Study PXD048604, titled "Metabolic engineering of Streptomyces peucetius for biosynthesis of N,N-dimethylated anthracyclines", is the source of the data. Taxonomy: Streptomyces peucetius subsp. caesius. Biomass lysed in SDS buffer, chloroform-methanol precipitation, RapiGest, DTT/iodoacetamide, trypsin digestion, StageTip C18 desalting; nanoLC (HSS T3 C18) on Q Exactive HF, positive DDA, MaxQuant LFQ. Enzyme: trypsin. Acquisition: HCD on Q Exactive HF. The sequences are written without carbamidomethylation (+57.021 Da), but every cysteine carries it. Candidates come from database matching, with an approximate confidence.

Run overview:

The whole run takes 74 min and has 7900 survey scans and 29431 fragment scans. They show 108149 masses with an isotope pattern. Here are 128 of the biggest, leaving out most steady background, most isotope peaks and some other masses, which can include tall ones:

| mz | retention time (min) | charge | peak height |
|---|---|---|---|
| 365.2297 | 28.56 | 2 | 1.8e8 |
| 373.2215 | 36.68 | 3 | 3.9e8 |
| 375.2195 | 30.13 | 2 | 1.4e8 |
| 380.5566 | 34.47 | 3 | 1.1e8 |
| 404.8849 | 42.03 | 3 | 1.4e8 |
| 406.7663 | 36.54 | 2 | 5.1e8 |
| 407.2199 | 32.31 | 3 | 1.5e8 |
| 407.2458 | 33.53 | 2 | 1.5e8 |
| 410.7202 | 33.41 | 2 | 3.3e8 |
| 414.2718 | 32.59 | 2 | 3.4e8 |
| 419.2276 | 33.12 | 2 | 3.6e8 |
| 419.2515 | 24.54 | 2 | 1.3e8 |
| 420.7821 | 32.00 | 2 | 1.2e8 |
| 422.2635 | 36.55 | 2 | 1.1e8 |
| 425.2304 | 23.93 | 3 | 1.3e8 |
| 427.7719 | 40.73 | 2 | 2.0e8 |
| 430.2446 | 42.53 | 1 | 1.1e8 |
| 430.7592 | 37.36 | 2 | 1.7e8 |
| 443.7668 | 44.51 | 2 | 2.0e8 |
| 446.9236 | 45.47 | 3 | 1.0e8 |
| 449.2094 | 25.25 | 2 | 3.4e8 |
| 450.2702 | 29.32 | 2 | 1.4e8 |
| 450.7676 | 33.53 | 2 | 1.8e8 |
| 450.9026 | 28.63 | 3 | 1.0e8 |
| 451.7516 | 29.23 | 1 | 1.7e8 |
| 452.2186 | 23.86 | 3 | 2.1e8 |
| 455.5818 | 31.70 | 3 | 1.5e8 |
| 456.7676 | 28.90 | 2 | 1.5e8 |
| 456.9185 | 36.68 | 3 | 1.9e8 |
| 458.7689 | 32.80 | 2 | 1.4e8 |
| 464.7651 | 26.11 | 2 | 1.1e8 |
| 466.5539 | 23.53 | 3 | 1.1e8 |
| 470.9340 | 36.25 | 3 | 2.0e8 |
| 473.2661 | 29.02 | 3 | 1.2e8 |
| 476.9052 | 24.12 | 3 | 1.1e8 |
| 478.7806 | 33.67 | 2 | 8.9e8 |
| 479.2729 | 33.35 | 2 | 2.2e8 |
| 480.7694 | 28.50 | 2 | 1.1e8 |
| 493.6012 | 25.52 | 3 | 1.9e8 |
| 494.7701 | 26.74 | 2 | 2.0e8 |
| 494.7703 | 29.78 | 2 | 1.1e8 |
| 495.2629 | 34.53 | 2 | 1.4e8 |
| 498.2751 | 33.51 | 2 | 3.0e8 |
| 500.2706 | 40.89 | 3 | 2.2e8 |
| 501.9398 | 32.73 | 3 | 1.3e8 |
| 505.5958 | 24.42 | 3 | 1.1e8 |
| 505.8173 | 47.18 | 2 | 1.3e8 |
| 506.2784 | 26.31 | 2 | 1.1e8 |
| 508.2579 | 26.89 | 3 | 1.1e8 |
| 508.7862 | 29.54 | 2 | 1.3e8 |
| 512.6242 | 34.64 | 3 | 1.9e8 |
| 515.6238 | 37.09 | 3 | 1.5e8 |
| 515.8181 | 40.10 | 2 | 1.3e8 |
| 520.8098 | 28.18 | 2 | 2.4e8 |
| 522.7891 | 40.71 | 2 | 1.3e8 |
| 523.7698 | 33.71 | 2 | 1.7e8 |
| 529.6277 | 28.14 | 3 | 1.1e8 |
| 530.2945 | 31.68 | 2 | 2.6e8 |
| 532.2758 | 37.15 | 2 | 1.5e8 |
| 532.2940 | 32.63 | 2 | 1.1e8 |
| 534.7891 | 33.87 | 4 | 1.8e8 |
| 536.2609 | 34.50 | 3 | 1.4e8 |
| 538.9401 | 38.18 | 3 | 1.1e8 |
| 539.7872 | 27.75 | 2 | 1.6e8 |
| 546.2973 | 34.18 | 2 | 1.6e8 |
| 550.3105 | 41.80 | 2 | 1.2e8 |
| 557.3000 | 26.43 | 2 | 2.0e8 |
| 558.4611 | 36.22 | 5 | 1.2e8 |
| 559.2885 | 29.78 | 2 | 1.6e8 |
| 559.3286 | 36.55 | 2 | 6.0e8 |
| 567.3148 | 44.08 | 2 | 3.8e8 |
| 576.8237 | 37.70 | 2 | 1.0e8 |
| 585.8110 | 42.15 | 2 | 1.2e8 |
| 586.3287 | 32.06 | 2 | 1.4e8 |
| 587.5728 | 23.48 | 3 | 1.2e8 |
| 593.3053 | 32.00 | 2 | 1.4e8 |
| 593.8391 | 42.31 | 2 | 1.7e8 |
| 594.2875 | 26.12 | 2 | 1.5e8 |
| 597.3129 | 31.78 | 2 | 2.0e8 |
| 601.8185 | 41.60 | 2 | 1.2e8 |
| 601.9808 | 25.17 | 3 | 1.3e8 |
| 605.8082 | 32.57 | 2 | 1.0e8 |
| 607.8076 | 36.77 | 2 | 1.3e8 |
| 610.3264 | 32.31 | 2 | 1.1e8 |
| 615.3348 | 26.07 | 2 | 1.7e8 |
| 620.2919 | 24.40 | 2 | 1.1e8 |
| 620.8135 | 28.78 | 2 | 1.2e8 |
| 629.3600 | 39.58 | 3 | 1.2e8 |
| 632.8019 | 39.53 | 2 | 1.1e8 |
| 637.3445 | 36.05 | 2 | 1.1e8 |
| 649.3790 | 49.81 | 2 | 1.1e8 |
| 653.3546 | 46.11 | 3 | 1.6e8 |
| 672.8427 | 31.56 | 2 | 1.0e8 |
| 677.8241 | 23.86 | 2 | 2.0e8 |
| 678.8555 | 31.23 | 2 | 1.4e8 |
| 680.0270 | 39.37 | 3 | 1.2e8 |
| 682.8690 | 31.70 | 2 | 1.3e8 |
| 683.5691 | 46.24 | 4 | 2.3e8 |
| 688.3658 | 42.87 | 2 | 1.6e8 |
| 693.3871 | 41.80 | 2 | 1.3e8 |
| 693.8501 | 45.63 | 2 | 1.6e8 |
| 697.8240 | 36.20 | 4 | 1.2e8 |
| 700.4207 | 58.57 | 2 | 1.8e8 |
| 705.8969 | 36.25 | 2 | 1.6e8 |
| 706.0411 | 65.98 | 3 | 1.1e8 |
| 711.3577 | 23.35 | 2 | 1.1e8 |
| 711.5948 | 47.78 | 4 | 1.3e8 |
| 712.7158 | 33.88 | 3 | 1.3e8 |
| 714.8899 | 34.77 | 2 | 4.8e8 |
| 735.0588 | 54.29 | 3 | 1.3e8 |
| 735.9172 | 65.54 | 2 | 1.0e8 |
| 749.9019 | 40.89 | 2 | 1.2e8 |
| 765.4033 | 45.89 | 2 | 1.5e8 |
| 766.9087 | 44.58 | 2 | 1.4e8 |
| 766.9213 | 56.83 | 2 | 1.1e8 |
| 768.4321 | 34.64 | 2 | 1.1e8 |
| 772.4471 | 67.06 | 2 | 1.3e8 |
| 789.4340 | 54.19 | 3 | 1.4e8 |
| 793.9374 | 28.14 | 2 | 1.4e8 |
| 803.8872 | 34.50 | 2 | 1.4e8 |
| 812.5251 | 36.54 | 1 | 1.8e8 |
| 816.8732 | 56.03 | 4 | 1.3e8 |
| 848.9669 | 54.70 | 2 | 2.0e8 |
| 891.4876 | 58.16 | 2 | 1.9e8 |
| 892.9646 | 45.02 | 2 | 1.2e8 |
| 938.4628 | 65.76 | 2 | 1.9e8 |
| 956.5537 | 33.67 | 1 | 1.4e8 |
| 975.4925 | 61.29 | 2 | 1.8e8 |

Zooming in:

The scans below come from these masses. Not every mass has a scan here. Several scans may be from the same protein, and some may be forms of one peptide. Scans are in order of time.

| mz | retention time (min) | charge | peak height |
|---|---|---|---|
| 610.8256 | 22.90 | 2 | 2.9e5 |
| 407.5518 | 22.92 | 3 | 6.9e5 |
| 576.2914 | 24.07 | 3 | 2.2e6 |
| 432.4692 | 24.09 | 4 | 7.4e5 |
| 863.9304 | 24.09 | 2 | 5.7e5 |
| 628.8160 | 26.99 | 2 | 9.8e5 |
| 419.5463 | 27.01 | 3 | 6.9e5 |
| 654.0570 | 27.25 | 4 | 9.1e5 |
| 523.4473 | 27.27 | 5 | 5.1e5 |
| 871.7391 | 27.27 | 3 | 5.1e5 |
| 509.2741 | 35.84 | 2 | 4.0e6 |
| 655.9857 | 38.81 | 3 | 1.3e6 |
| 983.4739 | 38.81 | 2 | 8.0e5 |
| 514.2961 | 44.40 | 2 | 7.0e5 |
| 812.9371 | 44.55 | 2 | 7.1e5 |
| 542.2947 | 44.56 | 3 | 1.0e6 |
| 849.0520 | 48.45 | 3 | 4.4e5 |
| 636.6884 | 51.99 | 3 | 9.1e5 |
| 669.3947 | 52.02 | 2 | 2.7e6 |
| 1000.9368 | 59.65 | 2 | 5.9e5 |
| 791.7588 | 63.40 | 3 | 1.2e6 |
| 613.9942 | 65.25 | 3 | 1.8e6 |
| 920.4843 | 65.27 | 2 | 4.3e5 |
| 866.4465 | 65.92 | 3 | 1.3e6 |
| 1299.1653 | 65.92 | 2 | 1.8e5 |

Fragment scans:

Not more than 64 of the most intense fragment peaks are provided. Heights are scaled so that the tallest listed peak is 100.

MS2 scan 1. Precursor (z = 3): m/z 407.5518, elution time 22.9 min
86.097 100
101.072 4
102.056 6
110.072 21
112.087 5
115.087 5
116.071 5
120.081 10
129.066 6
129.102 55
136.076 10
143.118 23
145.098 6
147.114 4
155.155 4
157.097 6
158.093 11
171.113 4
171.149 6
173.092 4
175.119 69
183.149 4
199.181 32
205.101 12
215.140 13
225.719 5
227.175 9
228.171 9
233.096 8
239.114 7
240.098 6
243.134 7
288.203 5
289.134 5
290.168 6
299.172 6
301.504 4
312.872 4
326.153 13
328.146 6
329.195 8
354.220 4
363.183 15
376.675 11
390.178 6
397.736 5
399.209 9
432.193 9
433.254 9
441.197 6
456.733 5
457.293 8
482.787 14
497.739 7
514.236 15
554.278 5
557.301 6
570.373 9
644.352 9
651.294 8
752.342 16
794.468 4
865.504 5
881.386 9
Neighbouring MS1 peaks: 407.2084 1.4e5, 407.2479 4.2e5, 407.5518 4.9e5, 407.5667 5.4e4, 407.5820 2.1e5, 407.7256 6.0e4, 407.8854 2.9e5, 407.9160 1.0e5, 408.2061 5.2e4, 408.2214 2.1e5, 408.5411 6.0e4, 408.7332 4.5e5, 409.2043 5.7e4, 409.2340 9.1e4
Peptide: ILLETHDSHR
ID confidence: 99%
Ion assignments: 86.097 is imm(L/I) | 175.119 is y1 | 199.181 is a2 | 110.072 is imm(H) | 752.342 is y6 | 514.236 is y4 | 326.153 is y5(2+) | 215.140 is internal-LE-CO | 376.675 is y6(2+) | 158.093 is y1-NH3 | 227.175 is b2 | 881.386 is y7 | 399.209 is y3 | 432.193 is y7-H2O(2+) | 651.294 is y5 | 239.114 is internal-TH | 497.739 is y8(2+) | 243.134 is internal-LE | 441.197 is y7(2+) | 102.056 is imm(E) | 112.087 is imm(R-NH3) | 554.278 is y9(2+)

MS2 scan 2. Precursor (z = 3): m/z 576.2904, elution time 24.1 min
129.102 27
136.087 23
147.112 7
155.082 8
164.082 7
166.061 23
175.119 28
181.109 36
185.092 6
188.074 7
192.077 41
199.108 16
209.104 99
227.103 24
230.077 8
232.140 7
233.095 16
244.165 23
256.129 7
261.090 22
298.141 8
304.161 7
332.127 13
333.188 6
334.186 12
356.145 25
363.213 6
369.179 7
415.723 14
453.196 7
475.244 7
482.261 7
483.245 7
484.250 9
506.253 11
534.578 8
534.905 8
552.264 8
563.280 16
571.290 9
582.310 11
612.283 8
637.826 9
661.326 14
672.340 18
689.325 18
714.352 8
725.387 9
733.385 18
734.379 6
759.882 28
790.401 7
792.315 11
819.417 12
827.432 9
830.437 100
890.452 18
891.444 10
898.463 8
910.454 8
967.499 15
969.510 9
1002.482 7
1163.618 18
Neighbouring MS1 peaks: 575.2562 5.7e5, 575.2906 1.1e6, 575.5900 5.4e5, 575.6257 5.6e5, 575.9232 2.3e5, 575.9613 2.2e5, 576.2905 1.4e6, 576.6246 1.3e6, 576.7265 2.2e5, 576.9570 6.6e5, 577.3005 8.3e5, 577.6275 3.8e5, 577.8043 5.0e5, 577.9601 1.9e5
Peptide: AHPEEPVHPGIGTTER
ID confidence: 99%
Ion assignments: 830.437 is y8 | 209.104 is b2 | 181.109 is a2 | 175.119 is y1 | 759.882 is y14(2+) | 356.145 is internal-PEE | 227.103 is internal-PE | 1163.618 is y11 | 733.385 is y7 | 689.325 is internal-PEEPVH | 199.108 is internal-PE-CO | 563.280 is y5 | 967.499 is y9 | 415.723 is y8(2+) | 334.186 is internal-PVH | 582.310 is y11(2+) | 506.253 is y4 | 637.826 is y12-H2O(2+) | 484.250 is y9(2+) | 552.264 is internal-PEEPV | 155.082 is internal-PG | 475.244 is y9-H2O(2+) | 304.161 is y2 | 453.196 is internal-PEEP

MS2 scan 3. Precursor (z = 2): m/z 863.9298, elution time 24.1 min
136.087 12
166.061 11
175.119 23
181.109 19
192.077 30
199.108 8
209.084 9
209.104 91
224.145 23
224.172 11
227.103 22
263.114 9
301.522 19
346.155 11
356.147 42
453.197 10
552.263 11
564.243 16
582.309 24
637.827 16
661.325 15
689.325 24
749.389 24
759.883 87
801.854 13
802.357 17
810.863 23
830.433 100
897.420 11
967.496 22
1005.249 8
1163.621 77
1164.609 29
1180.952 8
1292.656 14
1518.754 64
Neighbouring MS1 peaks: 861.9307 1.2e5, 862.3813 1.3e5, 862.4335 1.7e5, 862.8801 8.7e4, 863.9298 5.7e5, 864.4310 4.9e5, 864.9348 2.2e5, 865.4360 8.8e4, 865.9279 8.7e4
Same neutral mass as scan 2, at another charge and at about the same time. The peaks in common include that scan's b2, y1, y8, y9, y11, y11(2+) and y14(2+).
Peptide: AHPEEPVHPGIGTTER
ID confidence: 90%
Ion assignments: 830.433 is y8 | 209.104 is b2 | 759.883 is y14(2+) | 1163.621 is y11 | 1518.754 is y14 | 356.147 is internal-PEE | 582.309 is y11(2+) | 689.325 is internal-PEEPVH | 175.119 is y1 | 967.496 is y9 | 227.103 is internal-PE | 181.109 is a2 | 564.243 is b5 | 637.827 is y12-H2O(2+) | 1292.656 is y12 | 897.420 is b8 | 552.263 is internal-PEEPV | 453.197 is internal-PEEP | 199.108 is internal-PE-CO

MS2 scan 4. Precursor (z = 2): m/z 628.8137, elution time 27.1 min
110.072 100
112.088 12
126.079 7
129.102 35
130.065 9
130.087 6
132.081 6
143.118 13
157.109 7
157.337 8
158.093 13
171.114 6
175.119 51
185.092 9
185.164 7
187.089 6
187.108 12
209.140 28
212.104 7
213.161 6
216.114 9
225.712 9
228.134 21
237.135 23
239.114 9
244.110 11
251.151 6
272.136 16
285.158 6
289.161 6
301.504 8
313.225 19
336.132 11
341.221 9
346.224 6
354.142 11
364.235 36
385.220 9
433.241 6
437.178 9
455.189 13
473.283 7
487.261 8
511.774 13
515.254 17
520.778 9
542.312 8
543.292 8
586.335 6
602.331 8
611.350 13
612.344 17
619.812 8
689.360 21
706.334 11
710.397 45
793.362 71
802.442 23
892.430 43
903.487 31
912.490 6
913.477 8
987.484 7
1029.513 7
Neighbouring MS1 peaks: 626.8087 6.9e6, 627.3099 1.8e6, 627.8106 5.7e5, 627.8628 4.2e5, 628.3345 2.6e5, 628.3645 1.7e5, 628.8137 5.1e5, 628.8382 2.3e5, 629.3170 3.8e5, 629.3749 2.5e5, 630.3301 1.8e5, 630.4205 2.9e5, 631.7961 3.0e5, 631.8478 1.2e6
Peptide: SEHTLSEALNR
ID confidence: 99%
Ion assignments: 110.072 is imm(H) | 175.119 is y1 | 903.487 is y8 | 802.442 is y7 | 689.360 is y6 | 272.136 is y2-NH3 | 158.093 is y1-NH3 | 455.189 is b4 | 511.774 is y9-H2O(2+) | 112.088 is imm(R-NH3) | 354.142 is b3 | 336.132 is b3-H2O | 520.778 is y9(2+) | 437.178 is b4-H2O | 385.220 is y3-NH3 | 619.812 is precursor-H2O(2+) | 602.331 is y5 | 157.109 is y1-H2O | 473.283 is y4 | 289.161 is y2

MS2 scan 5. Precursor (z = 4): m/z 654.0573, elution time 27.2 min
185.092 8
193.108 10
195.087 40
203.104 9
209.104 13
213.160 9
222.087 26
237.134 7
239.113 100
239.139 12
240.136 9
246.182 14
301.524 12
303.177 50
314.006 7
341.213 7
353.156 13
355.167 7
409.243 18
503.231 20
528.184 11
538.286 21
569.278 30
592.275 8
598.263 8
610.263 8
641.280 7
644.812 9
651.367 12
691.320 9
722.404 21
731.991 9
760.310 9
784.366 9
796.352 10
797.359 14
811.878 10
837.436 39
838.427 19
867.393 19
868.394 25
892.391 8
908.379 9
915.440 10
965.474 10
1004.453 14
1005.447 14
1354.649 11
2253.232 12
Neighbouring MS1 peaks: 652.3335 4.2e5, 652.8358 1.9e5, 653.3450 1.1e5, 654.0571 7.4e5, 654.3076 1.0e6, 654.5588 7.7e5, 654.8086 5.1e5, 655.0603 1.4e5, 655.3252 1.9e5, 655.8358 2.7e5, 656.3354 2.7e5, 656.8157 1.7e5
Peptide: THNSTSGVAHHMSGDEKDAIEYVK
ID confidence: 90%
Ion assignments: 239.113 is b2 | 837.436 is y7 | 722.404 is y6 | 538.286 is y4 | 409.243 is y3 | 246.182 is y2 | 353.156 is b3 | 651.367 is y5 | 915.440 is y16(2+) | 784.366 is b8 | 760.310 is b15(2+) | 610.263 is b6-H2O

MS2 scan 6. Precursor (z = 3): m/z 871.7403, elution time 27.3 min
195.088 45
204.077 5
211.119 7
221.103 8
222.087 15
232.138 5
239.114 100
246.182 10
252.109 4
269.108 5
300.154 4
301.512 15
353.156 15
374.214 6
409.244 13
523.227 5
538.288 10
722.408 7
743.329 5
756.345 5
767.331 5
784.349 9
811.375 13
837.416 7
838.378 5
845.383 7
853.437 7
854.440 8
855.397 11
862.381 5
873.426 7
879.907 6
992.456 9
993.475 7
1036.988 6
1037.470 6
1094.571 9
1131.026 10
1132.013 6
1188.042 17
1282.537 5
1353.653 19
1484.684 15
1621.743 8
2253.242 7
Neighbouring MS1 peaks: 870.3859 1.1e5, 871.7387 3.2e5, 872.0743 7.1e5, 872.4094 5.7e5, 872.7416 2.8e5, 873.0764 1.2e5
Same neutral mass as scan 5, at another charge and at about the same time. Recurring here: that scan's b2, b3, b8, y2, y3, y4 and y6.
Peptide: THNSTSGVAHHMSGDEKDAIEYVK
ID confidence: 99%
Ion assignments: 239.114 is b2 | 1353.653 is y12 | 1188.042 is y22(2+) | 1484.684 is y13 | 353.156 is b3 | 811.375 is y14(2+) | 409.244 is y3 | 855.397 is b9 | 538.288 is y4 | 246.182 is y2 | 1131.026 is y21(2+) | 784.349 is b8 | 992.456 is b10 | 1094.571 is y9 | 1621.743 is y14 | 221.103 is b2-H2O | 993.475 is y18(2+) | 722.408 is y6 | 211.119 is a2 | 879.907 is y15(2+) | 1036.988 is y19(2+) | 523.227 is b5-H2O | 838.378 is b9-NH3 | 767.331 is b8-NH3 | 269.108 is internal-HM | 300.154 is internal-DAI | 252.109 is internal-HN

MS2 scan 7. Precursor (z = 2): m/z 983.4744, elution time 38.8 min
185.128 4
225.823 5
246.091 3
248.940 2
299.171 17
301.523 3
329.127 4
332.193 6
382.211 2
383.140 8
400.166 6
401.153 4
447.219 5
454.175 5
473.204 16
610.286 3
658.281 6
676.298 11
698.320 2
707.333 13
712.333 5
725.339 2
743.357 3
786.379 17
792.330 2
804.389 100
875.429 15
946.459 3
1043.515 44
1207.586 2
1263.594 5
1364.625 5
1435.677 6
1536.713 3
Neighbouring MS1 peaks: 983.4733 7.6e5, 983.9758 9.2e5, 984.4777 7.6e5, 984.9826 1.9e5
Peptide: IANMTATGYPAAPPYDGQK
ID confidence: 99%
Ion assignments: 804.389 is y7 | 1043.515 is y10 | 786.379 is y7-H2O | 299.171 is b3 | 473.204 is internal-PPYD | 875.429 is y8 | 707.333 is y6 | 658.281 is internal-PPYDGQ | 1435.677 is y14 | 332.193 is y3 | 1263.594 is y12 | 1364.625 is y13 | 447.219 is y4 | 185.128 is b2 | 1536.713 is y15 | 246.091 is internal-NM | 946.459 is y9 | 610.286 is y5

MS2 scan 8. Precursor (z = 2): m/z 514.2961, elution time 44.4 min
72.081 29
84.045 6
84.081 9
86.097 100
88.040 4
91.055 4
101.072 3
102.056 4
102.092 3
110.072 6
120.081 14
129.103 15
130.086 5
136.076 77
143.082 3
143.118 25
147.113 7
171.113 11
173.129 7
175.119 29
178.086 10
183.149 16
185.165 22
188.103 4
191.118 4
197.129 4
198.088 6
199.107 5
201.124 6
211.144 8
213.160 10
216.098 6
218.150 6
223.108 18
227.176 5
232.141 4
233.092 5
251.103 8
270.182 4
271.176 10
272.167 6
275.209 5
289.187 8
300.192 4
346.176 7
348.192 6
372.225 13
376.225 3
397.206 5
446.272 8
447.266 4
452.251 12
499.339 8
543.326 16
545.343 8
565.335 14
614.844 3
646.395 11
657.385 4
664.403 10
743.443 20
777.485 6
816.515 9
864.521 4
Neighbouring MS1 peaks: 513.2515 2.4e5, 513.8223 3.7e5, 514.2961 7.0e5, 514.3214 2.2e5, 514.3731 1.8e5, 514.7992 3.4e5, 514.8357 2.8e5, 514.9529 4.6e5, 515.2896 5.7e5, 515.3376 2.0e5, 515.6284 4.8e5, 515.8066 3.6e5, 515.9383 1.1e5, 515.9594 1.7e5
Peptide: YSLVIYAAK
ID confidence: 99%
Ion assignments: 86.097 is imm(L/I) | 136.076 is imm(Y) | 72.081 is imm(V) | 185.165 is internal-LV-CO | 223.108 is a2 | 129.103 is y1-H2O | 565.335 is y5 | 452.251 is y4 | 271.176 is y3-H2O | 664.403 is y6 | 213.160 is internal-LV | 84.081 is imm(K-NH3) | 289.187 is y3 | 251.103 is b2 | 147.113 is y1 | 346.176 is b3-H2O | 218.150 is y2 | 777.485 is y7 | 201.124 is y2-NH3 | 348.192 is internal-IYA | 233.092 is b2-H2O | 130.086 is y1-NH3 | 864.521 is y8 | 300.192 is internal-SLV | 143.082 is internal-AA | 376.225 is internal-VIY

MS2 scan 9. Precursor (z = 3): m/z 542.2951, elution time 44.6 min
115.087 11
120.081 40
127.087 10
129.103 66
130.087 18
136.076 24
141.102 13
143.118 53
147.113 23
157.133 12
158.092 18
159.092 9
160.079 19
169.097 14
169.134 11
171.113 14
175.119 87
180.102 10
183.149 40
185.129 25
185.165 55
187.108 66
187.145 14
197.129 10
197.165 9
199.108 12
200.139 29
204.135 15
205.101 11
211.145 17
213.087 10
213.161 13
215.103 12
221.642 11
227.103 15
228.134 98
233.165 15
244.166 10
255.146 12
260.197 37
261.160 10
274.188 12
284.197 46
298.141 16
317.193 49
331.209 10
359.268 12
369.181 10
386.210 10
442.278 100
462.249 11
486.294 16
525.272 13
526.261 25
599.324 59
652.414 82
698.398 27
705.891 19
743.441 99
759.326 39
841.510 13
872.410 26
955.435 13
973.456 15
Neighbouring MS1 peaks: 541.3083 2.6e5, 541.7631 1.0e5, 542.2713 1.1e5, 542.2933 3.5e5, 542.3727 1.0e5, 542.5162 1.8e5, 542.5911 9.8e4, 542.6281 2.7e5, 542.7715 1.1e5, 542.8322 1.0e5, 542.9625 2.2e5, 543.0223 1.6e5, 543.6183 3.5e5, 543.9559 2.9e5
Peptide: DVASRDDLTPLPLGR
ID confidence: 90%
Ion assignments: 442.278 is y4 | 175.119 is y1 | 652.414 is y6 | 187.108 is a2 | 759.326 is b7 | 872.410 is b8 | 705.891 is y13(2+) | 158.092 is y1-NH3 | 973.456 is b9 | 215.103 is b2 | 221.642 is y4(2+)

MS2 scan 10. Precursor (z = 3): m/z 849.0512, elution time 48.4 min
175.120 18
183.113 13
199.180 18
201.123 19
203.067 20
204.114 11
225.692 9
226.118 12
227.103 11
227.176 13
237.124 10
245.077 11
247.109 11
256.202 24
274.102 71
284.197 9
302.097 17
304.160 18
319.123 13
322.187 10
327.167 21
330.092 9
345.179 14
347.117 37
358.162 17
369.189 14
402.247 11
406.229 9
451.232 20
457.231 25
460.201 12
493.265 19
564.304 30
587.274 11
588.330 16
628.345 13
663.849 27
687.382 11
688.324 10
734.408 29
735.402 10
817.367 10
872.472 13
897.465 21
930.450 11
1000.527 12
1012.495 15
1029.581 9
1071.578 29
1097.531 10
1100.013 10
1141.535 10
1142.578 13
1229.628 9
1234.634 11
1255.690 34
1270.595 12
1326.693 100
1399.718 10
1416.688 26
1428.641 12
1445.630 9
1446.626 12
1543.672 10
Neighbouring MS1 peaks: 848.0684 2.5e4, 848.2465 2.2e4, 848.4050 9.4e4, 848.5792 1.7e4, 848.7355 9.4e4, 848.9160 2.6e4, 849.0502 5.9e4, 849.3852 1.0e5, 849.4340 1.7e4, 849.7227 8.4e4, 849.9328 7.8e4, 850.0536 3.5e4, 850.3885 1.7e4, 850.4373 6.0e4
Peptide: WCLIDADKDGTEEDYGLASTGTK
ID confidence: 99%
Ion assignments: 347.117 is b2 | 564.304 is y6 | 734.408 is y8 | 897.465 is y9 | 493.265 is y5 | 302.097 is internal-DAD | 1012.495 is y10 | 319.123 is a2 | 1428.641 is y14 | 1270.595 is y12 | 460.201 is b3 | 1100.013 is y21(2+) | 1141.535 is y11 | 1543.672 is y15 | 688.324 is b5 | 406.229 is y4
Likely also present: SDAVPSAAQNAVWGLGR/2 at m/z 849.93, with 175.120 is y1 | 203.067 is b2 | 274.102 is b3 | 402.247 is y4 | 588.330 is y5 | 872.472 is y8 | 1000.527 is y9 | 1326.693 is y13

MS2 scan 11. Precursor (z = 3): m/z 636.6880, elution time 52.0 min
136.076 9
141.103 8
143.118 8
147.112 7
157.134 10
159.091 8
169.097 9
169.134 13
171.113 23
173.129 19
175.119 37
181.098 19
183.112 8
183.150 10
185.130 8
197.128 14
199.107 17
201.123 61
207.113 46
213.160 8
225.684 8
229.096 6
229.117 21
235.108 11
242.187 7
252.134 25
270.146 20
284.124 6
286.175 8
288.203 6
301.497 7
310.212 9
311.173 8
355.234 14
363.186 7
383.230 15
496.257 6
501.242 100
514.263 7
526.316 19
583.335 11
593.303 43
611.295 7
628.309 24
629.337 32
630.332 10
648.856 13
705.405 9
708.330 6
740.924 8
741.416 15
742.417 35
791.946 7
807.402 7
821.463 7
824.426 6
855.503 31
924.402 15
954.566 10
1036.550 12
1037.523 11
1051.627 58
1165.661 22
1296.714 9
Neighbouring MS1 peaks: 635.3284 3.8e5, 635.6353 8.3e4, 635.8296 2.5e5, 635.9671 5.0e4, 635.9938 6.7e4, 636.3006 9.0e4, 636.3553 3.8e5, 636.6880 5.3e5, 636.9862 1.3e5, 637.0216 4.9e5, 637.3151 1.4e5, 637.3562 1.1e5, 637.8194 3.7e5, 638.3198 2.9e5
Peptide: VEPTALMNPVLLKPGGDR at M+1
ID confidence: 99%
Ion assignments: 501.242 is y5 | 201.123 is a2 | 1051.627 is y10 | 175.119 is y1 | 742.417 is y7 | 629.337 is y6 | 855.503 is y8 | 252.134 is internal-PTA-H2O | 628.309 is internal-PTALMN | 171.113 is internal-PT-CO | 1165.661 is y11 | 229.117 is b2 | 270.146 is internal-PTA | 181.098 is internal-PT-H2O | 526.316 is y10(2+) | 199.107 is internal-PT | 383.230 is internal-PTAL | 197.128 is internal-PV | 169.134 is internal-PV-CO | 648.856 is y12(2+) | 583.335 is y11(2+) | 954.566 is y9 | 157.134 is internal-AL-CO | 310.212 is internal-PVL | 705.405 is y13(2+) | 1296.714 is y12 | 185.130 is internal-AL | 740.924 is y14(2+) | 286.175 is internal-TAL | 311.173 is internal-NPV | 213.160 is internal-VL | 242.187 is internal-LK

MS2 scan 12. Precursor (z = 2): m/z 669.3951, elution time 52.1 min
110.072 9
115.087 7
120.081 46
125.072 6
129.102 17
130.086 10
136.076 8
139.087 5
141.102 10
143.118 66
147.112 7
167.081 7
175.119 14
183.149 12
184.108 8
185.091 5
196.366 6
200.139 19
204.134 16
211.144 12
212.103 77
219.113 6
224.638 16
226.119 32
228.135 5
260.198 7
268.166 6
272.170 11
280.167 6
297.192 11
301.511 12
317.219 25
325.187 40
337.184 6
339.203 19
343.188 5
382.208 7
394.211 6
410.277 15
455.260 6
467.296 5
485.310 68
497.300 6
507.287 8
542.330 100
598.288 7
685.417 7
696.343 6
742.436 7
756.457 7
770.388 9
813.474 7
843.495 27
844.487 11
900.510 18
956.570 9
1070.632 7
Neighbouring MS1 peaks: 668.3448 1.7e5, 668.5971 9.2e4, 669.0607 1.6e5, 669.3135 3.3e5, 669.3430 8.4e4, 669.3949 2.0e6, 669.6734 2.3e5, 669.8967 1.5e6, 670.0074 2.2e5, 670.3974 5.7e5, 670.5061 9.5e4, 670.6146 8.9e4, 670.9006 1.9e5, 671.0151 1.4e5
Peptide: no confident match

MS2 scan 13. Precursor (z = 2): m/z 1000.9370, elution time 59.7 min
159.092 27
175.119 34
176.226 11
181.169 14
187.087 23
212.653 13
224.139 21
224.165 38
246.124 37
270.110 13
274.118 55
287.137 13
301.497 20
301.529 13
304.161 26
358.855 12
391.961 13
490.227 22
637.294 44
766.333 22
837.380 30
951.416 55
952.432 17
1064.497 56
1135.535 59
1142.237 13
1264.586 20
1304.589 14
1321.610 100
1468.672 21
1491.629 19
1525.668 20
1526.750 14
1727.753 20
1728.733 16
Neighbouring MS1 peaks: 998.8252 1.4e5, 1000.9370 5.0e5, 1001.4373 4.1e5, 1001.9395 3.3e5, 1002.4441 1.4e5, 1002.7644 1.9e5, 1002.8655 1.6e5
Peptide: SWSDGFGEALNAEFGEER
ID confidence: 99%
Ion assignments: 1321.610 is y12 | 1135.535 is y10 | 1064.497 is y9 | 274.118 is b2 | 951.416 is y8 | 637.294 is y5 | 246.124 is a2 | 175.119 is y1 | 837.380 is y7 | 159.092 is imm(W) | 304.161 is y2 | 766.333 is y6 | 490.227 is y4 | 1468.672 is y13 | 1727.753 is y16 | 1264.586 is y11 | 1304.589 is y12-NH3 | 287.137 is y2-NH3

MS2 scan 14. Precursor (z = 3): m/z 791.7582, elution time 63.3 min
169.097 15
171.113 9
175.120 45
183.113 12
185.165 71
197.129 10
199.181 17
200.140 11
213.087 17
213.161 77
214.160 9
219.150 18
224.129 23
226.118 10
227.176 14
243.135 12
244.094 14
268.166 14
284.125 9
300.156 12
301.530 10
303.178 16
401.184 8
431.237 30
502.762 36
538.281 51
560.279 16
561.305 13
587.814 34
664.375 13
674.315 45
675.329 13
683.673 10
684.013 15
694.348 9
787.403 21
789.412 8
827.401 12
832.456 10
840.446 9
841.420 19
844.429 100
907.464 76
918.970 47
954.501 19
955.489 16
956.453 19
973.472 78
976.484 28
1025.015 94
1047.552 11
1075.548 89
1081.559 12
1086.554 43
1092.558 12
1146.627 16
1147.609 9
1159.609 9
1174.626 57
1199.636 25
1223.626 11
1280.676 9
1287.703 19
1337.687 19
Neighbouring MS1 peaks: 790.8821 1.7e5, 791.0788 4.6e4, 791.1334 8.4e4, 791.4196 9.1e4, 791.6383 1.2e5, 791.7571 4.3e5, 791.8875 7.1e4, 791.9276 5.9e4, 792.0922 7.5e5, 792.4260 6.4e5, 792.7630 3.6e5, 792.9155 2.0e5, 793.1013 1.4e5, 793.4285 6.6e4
Peptide: DGAPRPVVDPAVLLEGLNEQQR
ID confidence: 99%
Ion assignments: 844.429 is y7 | 1075.548 is b11 | 973.472 is y8 | 213.161 is internal-VL | 907.464 is b9 | 185.165 is internal-VL-CO | 1174.626 is b12 | 538.281 is b11(2+) | 175.120 is y1 | 674.315 is y5 | 1086.554 is y9 | 502.762 is b10(2+) | 587.814 is b12(2+) | 431.237 is y3 | 1199.636 is y10 | 787.403 is y6 | 1287.703 is b13 | 956.453 is y8-NH3 | 199.181 is internal-LL-CO | 213.087 is internal-DP | 560.279 is y4 | 1146.627 is a12 | 303.178 is y2 | 169.097 is internal-AP | 268.166 is internal-PAV | 244.094 is b3 | 227.176 is internal-LL | 664.375 is internal-PRPVVD | 300.156 is internal-LEG | 827.401 is y7-NH3 | 243.135 is internal-LE | 1047.552 is a11 | 197.129 is internal-PV | 226.118 is internal-GAP | 284.125 is internal-DPA | 171.113 is internal-AV
Likely also present: VFGGPTALFEYGGLR/2 at m/z 792.42, with 694.348 is y6 | 841.420 is y7 | 954.501 is y8 | 1337.687 is y13

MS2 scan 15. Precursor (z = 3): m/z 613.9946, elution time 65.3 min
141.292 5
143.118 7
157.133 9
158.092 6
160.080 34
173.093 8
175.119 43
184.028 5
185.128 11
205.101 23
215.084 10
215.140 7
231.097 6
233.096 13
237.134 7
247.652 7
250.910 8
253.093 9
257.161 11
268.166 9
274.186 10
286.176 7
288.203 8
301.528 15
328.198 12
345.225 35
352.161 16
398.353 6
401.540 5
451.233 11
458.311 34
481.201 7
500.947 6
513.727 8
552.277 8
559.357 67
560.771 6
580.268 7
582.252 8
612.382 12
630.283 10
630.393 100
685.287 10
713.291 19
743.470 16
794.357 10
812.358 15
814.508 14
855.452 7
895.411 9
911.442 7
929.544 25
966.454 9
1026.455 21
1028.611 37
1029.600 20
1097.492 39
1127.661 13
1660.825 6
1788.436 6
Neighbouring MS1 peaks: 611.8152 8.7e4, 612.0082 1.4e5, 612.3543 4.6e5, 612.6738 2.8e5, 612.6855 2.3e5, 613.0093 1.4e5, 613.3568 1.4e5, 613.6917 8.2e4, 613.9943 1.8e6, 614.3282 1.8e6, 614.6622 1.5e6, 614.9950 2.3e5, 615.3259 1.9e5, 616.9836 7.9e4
Peptide: MTEVDHVVDAIATLAVR
ID confidence: 99%
Ion assignments: 630.393 is y6 | 559.357 is y5 | 175.119 is y1 | 1097.492 is b10 | 1028.611 is y10 | 345.225 is y3 | 458.311 is y4 | 929.544 is y9 | 205.101 is a2 | 1026.455 is b9 | 713.291 is b6 | 743.470 is y7 | 352.161 is internal-VDH | 812.358 is b7 | 814.508 is y8 | 1127.661 is y11 | 233.096 is b2 | 612.382 is y6-H2O | 328.198 is y3-NH3 | 451.233 is internal-VDHV | 257.161 is y2-NH3 | 185.128 is internal-AI | 215.084 is b2-H2O | 794.357 is b7-H2O | 274.186 is y2 | 253.093 is internal-DH | 268.166 is internal-IAT-H2O | 157.133 is internal-AI-CO | 513.727 is b9(2+) | 173.093 is internal-AT | 286.176 is internal-IAT | 481.201 is internal-EVDH | 237.134 is internal-HV | 215.140 is internal-TL | 911.442 is b8 | 231.097 is internal-TE | 158.092 is y1-NH3

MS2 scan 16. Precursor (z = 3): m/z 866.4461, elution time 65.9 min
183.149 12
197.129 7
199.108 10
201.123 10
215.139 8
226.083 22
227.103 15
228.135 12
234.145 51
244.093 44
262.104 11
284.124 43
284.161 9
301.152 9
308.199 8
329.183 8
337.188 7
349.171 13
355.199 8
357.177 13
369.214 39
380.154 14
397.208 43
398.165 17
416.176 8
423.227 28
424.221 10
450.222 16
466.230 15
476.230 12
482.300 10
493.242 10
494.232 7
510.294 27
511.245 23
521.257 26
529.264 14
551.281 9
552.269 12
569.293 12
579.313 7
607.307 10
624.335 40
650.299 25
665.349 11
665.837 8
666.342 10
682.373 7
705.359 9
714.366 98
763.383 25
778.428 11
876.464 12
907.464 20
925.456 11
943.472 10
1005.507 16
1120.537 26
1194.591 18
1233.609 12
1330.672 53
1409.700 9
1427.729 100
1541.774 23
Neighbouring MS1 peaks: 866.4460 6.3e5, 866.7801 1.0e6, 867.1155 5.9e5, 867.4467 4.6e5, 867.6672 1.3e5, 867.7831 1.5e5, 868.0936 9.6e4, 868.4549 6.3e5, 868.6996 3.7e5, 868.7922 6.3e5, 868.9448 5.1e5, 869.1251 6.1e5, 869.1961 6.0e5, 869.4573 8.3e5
Peptide: SSSITAPEGIINPPIDELLEATDSK
ID confidence: 99%
Ion assignments: 1427.729 is y13 | 714.366 is y13(2+) | 1330.672 is y12 | 234.145 is y2 | 244.093 is b3-H2O | 284.124 is internal-PEG | 397.208 is internal-PEGI | 624.335 is internal-PEGIIN | 423.227 is internal-PPID | 510.294 is internal-PEGII | 521.257 is y5 | 1120.537 is y10 | 763.383 is y7 | 650.299 is y6 | 1541.774 is y14 | 1005.507 is y9 | 450.222 is y4 | 227.103 is internal-PE | 529.264 is b6-H2O | 357.177 is b4-H2O | 349.171 is y3 | 552.269 is internal-PPIDE | 476.230 is b5 | 876.464 is y8 | 1233.609 is y11 | 228.135 is internal-IN | 665.349 is internal-PPIDEL | 262.104 is b3 | 925.456 is b10-H2O | 943.472 is b10 | 201.123 is internal-SI | 666.342 is y12(2+) 13C | 199.108 is internal-PE-CO | 705.359 is y13-H2O(2+) | 1409.700 is y13-H2O | 308.199 is internal-PPI | 215.139 is internal-IT | 665.837 is y12(2+) | 197.129 is internal-IT-H2O

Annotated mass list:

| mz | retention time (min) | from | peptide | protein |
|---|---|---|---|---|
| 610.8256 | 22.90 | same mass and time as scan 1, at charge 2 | ILLETHDSHR | Sugar phosphate isomerase/epimerase (A0ABY6I5U6) |
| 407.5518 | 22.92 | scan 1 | ILLETHDSHR | Sugar phosphate isomerase/epimerase (A0ABY6I5U6) |
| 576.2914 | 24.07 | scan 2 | AHPEEPVHPGIGTTER | Sugar phosphate isomerase/epimerase (A0ABY6I5U6) |
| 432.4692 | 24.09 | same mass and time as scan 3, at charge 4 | AHPEEPVHPGIGTTER | Sugar phosphate isomerase/epimerase (A0ABY6I5U6) |
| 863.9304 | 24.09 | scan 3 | AHPEEPVHPGIGTTER | Sugar phosphate isomerase/epimerase (A0ABY6I5U6) |
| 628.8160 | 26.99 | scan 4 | SEHTLSEALNR | - |
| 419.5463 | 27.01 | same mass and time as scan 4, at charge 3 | SEHTLSEALNR | - |
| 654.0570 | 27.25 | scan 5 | THNSTSGVAHHMSGDEKDAIEYVK | - |
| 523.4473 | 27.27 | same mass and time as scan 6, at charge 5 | THNSTSGVAHHMSGDEKDAIEYVK | - |
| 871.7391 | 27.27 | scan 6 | THNSTSGVAHHMSGDEKDAIEYVK | - |
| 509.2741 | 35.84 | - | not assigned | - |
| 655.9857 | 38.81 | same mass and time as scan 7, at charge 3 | IANMTATGYPAAPPYDGQK | - |
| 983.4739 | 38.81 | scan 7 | IANMTATGYPAAPPYDGQK | - |
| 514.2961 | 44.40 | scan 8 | YSLVIYAAK | rpoZ |
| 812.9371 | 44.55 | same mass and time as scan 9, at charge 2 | DVASRDDLTPLPLGR | Sugar phosphate isomerase/epimerase (A0ABY6I5U6) |
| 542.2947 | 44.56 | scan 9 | DVASRDDLTPLPLGR | Sugar phosphate isomerase/epimerase (A0ABY6I5U6) |
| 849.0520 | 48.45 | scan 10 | WCLIDADKDGTEEDYGLASTGTK | - |
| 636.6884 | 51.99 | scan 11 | VEPTALMNPVLLKPGGDR at M+1 | - |
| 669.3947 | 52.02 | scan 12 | not assigned | - |
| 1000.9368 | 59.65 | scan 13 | SWSDGFGEALNAEFGEER | - |
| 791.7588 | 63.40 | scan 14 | DGAPRPVVDPAVLLEGLNEQQR | - |
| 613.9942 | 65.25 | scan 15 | MTEVDHVVDAIATLAVR | - |
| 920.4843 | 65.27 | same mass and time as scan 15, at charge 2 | MTEVDHVVDAIATLAVR | - |
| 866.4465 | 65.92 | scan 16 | SSSITAPEGIINPPIDELLEATDSK | rpoZ |
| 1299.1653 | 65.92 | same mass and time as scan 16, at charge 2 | SSSITAPEGIINPPIDELLEATDSK | rpoZ |

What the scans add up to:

- Scans 1, 2, 3 and 9: 3 peptides of Sugar phosphate isomerase/epimerase (OGH68_12450, A0ABY6I5U6). These scans cover residues 34-49, 136-145 and 196-210 of its 258 residues.
- Scans 8 and 16: 2 peptides of DNA-directed RNA polymerase subunit omega (rpoZ, A0ABY6I260). These scans cover residues 2-35 of its 90 residues.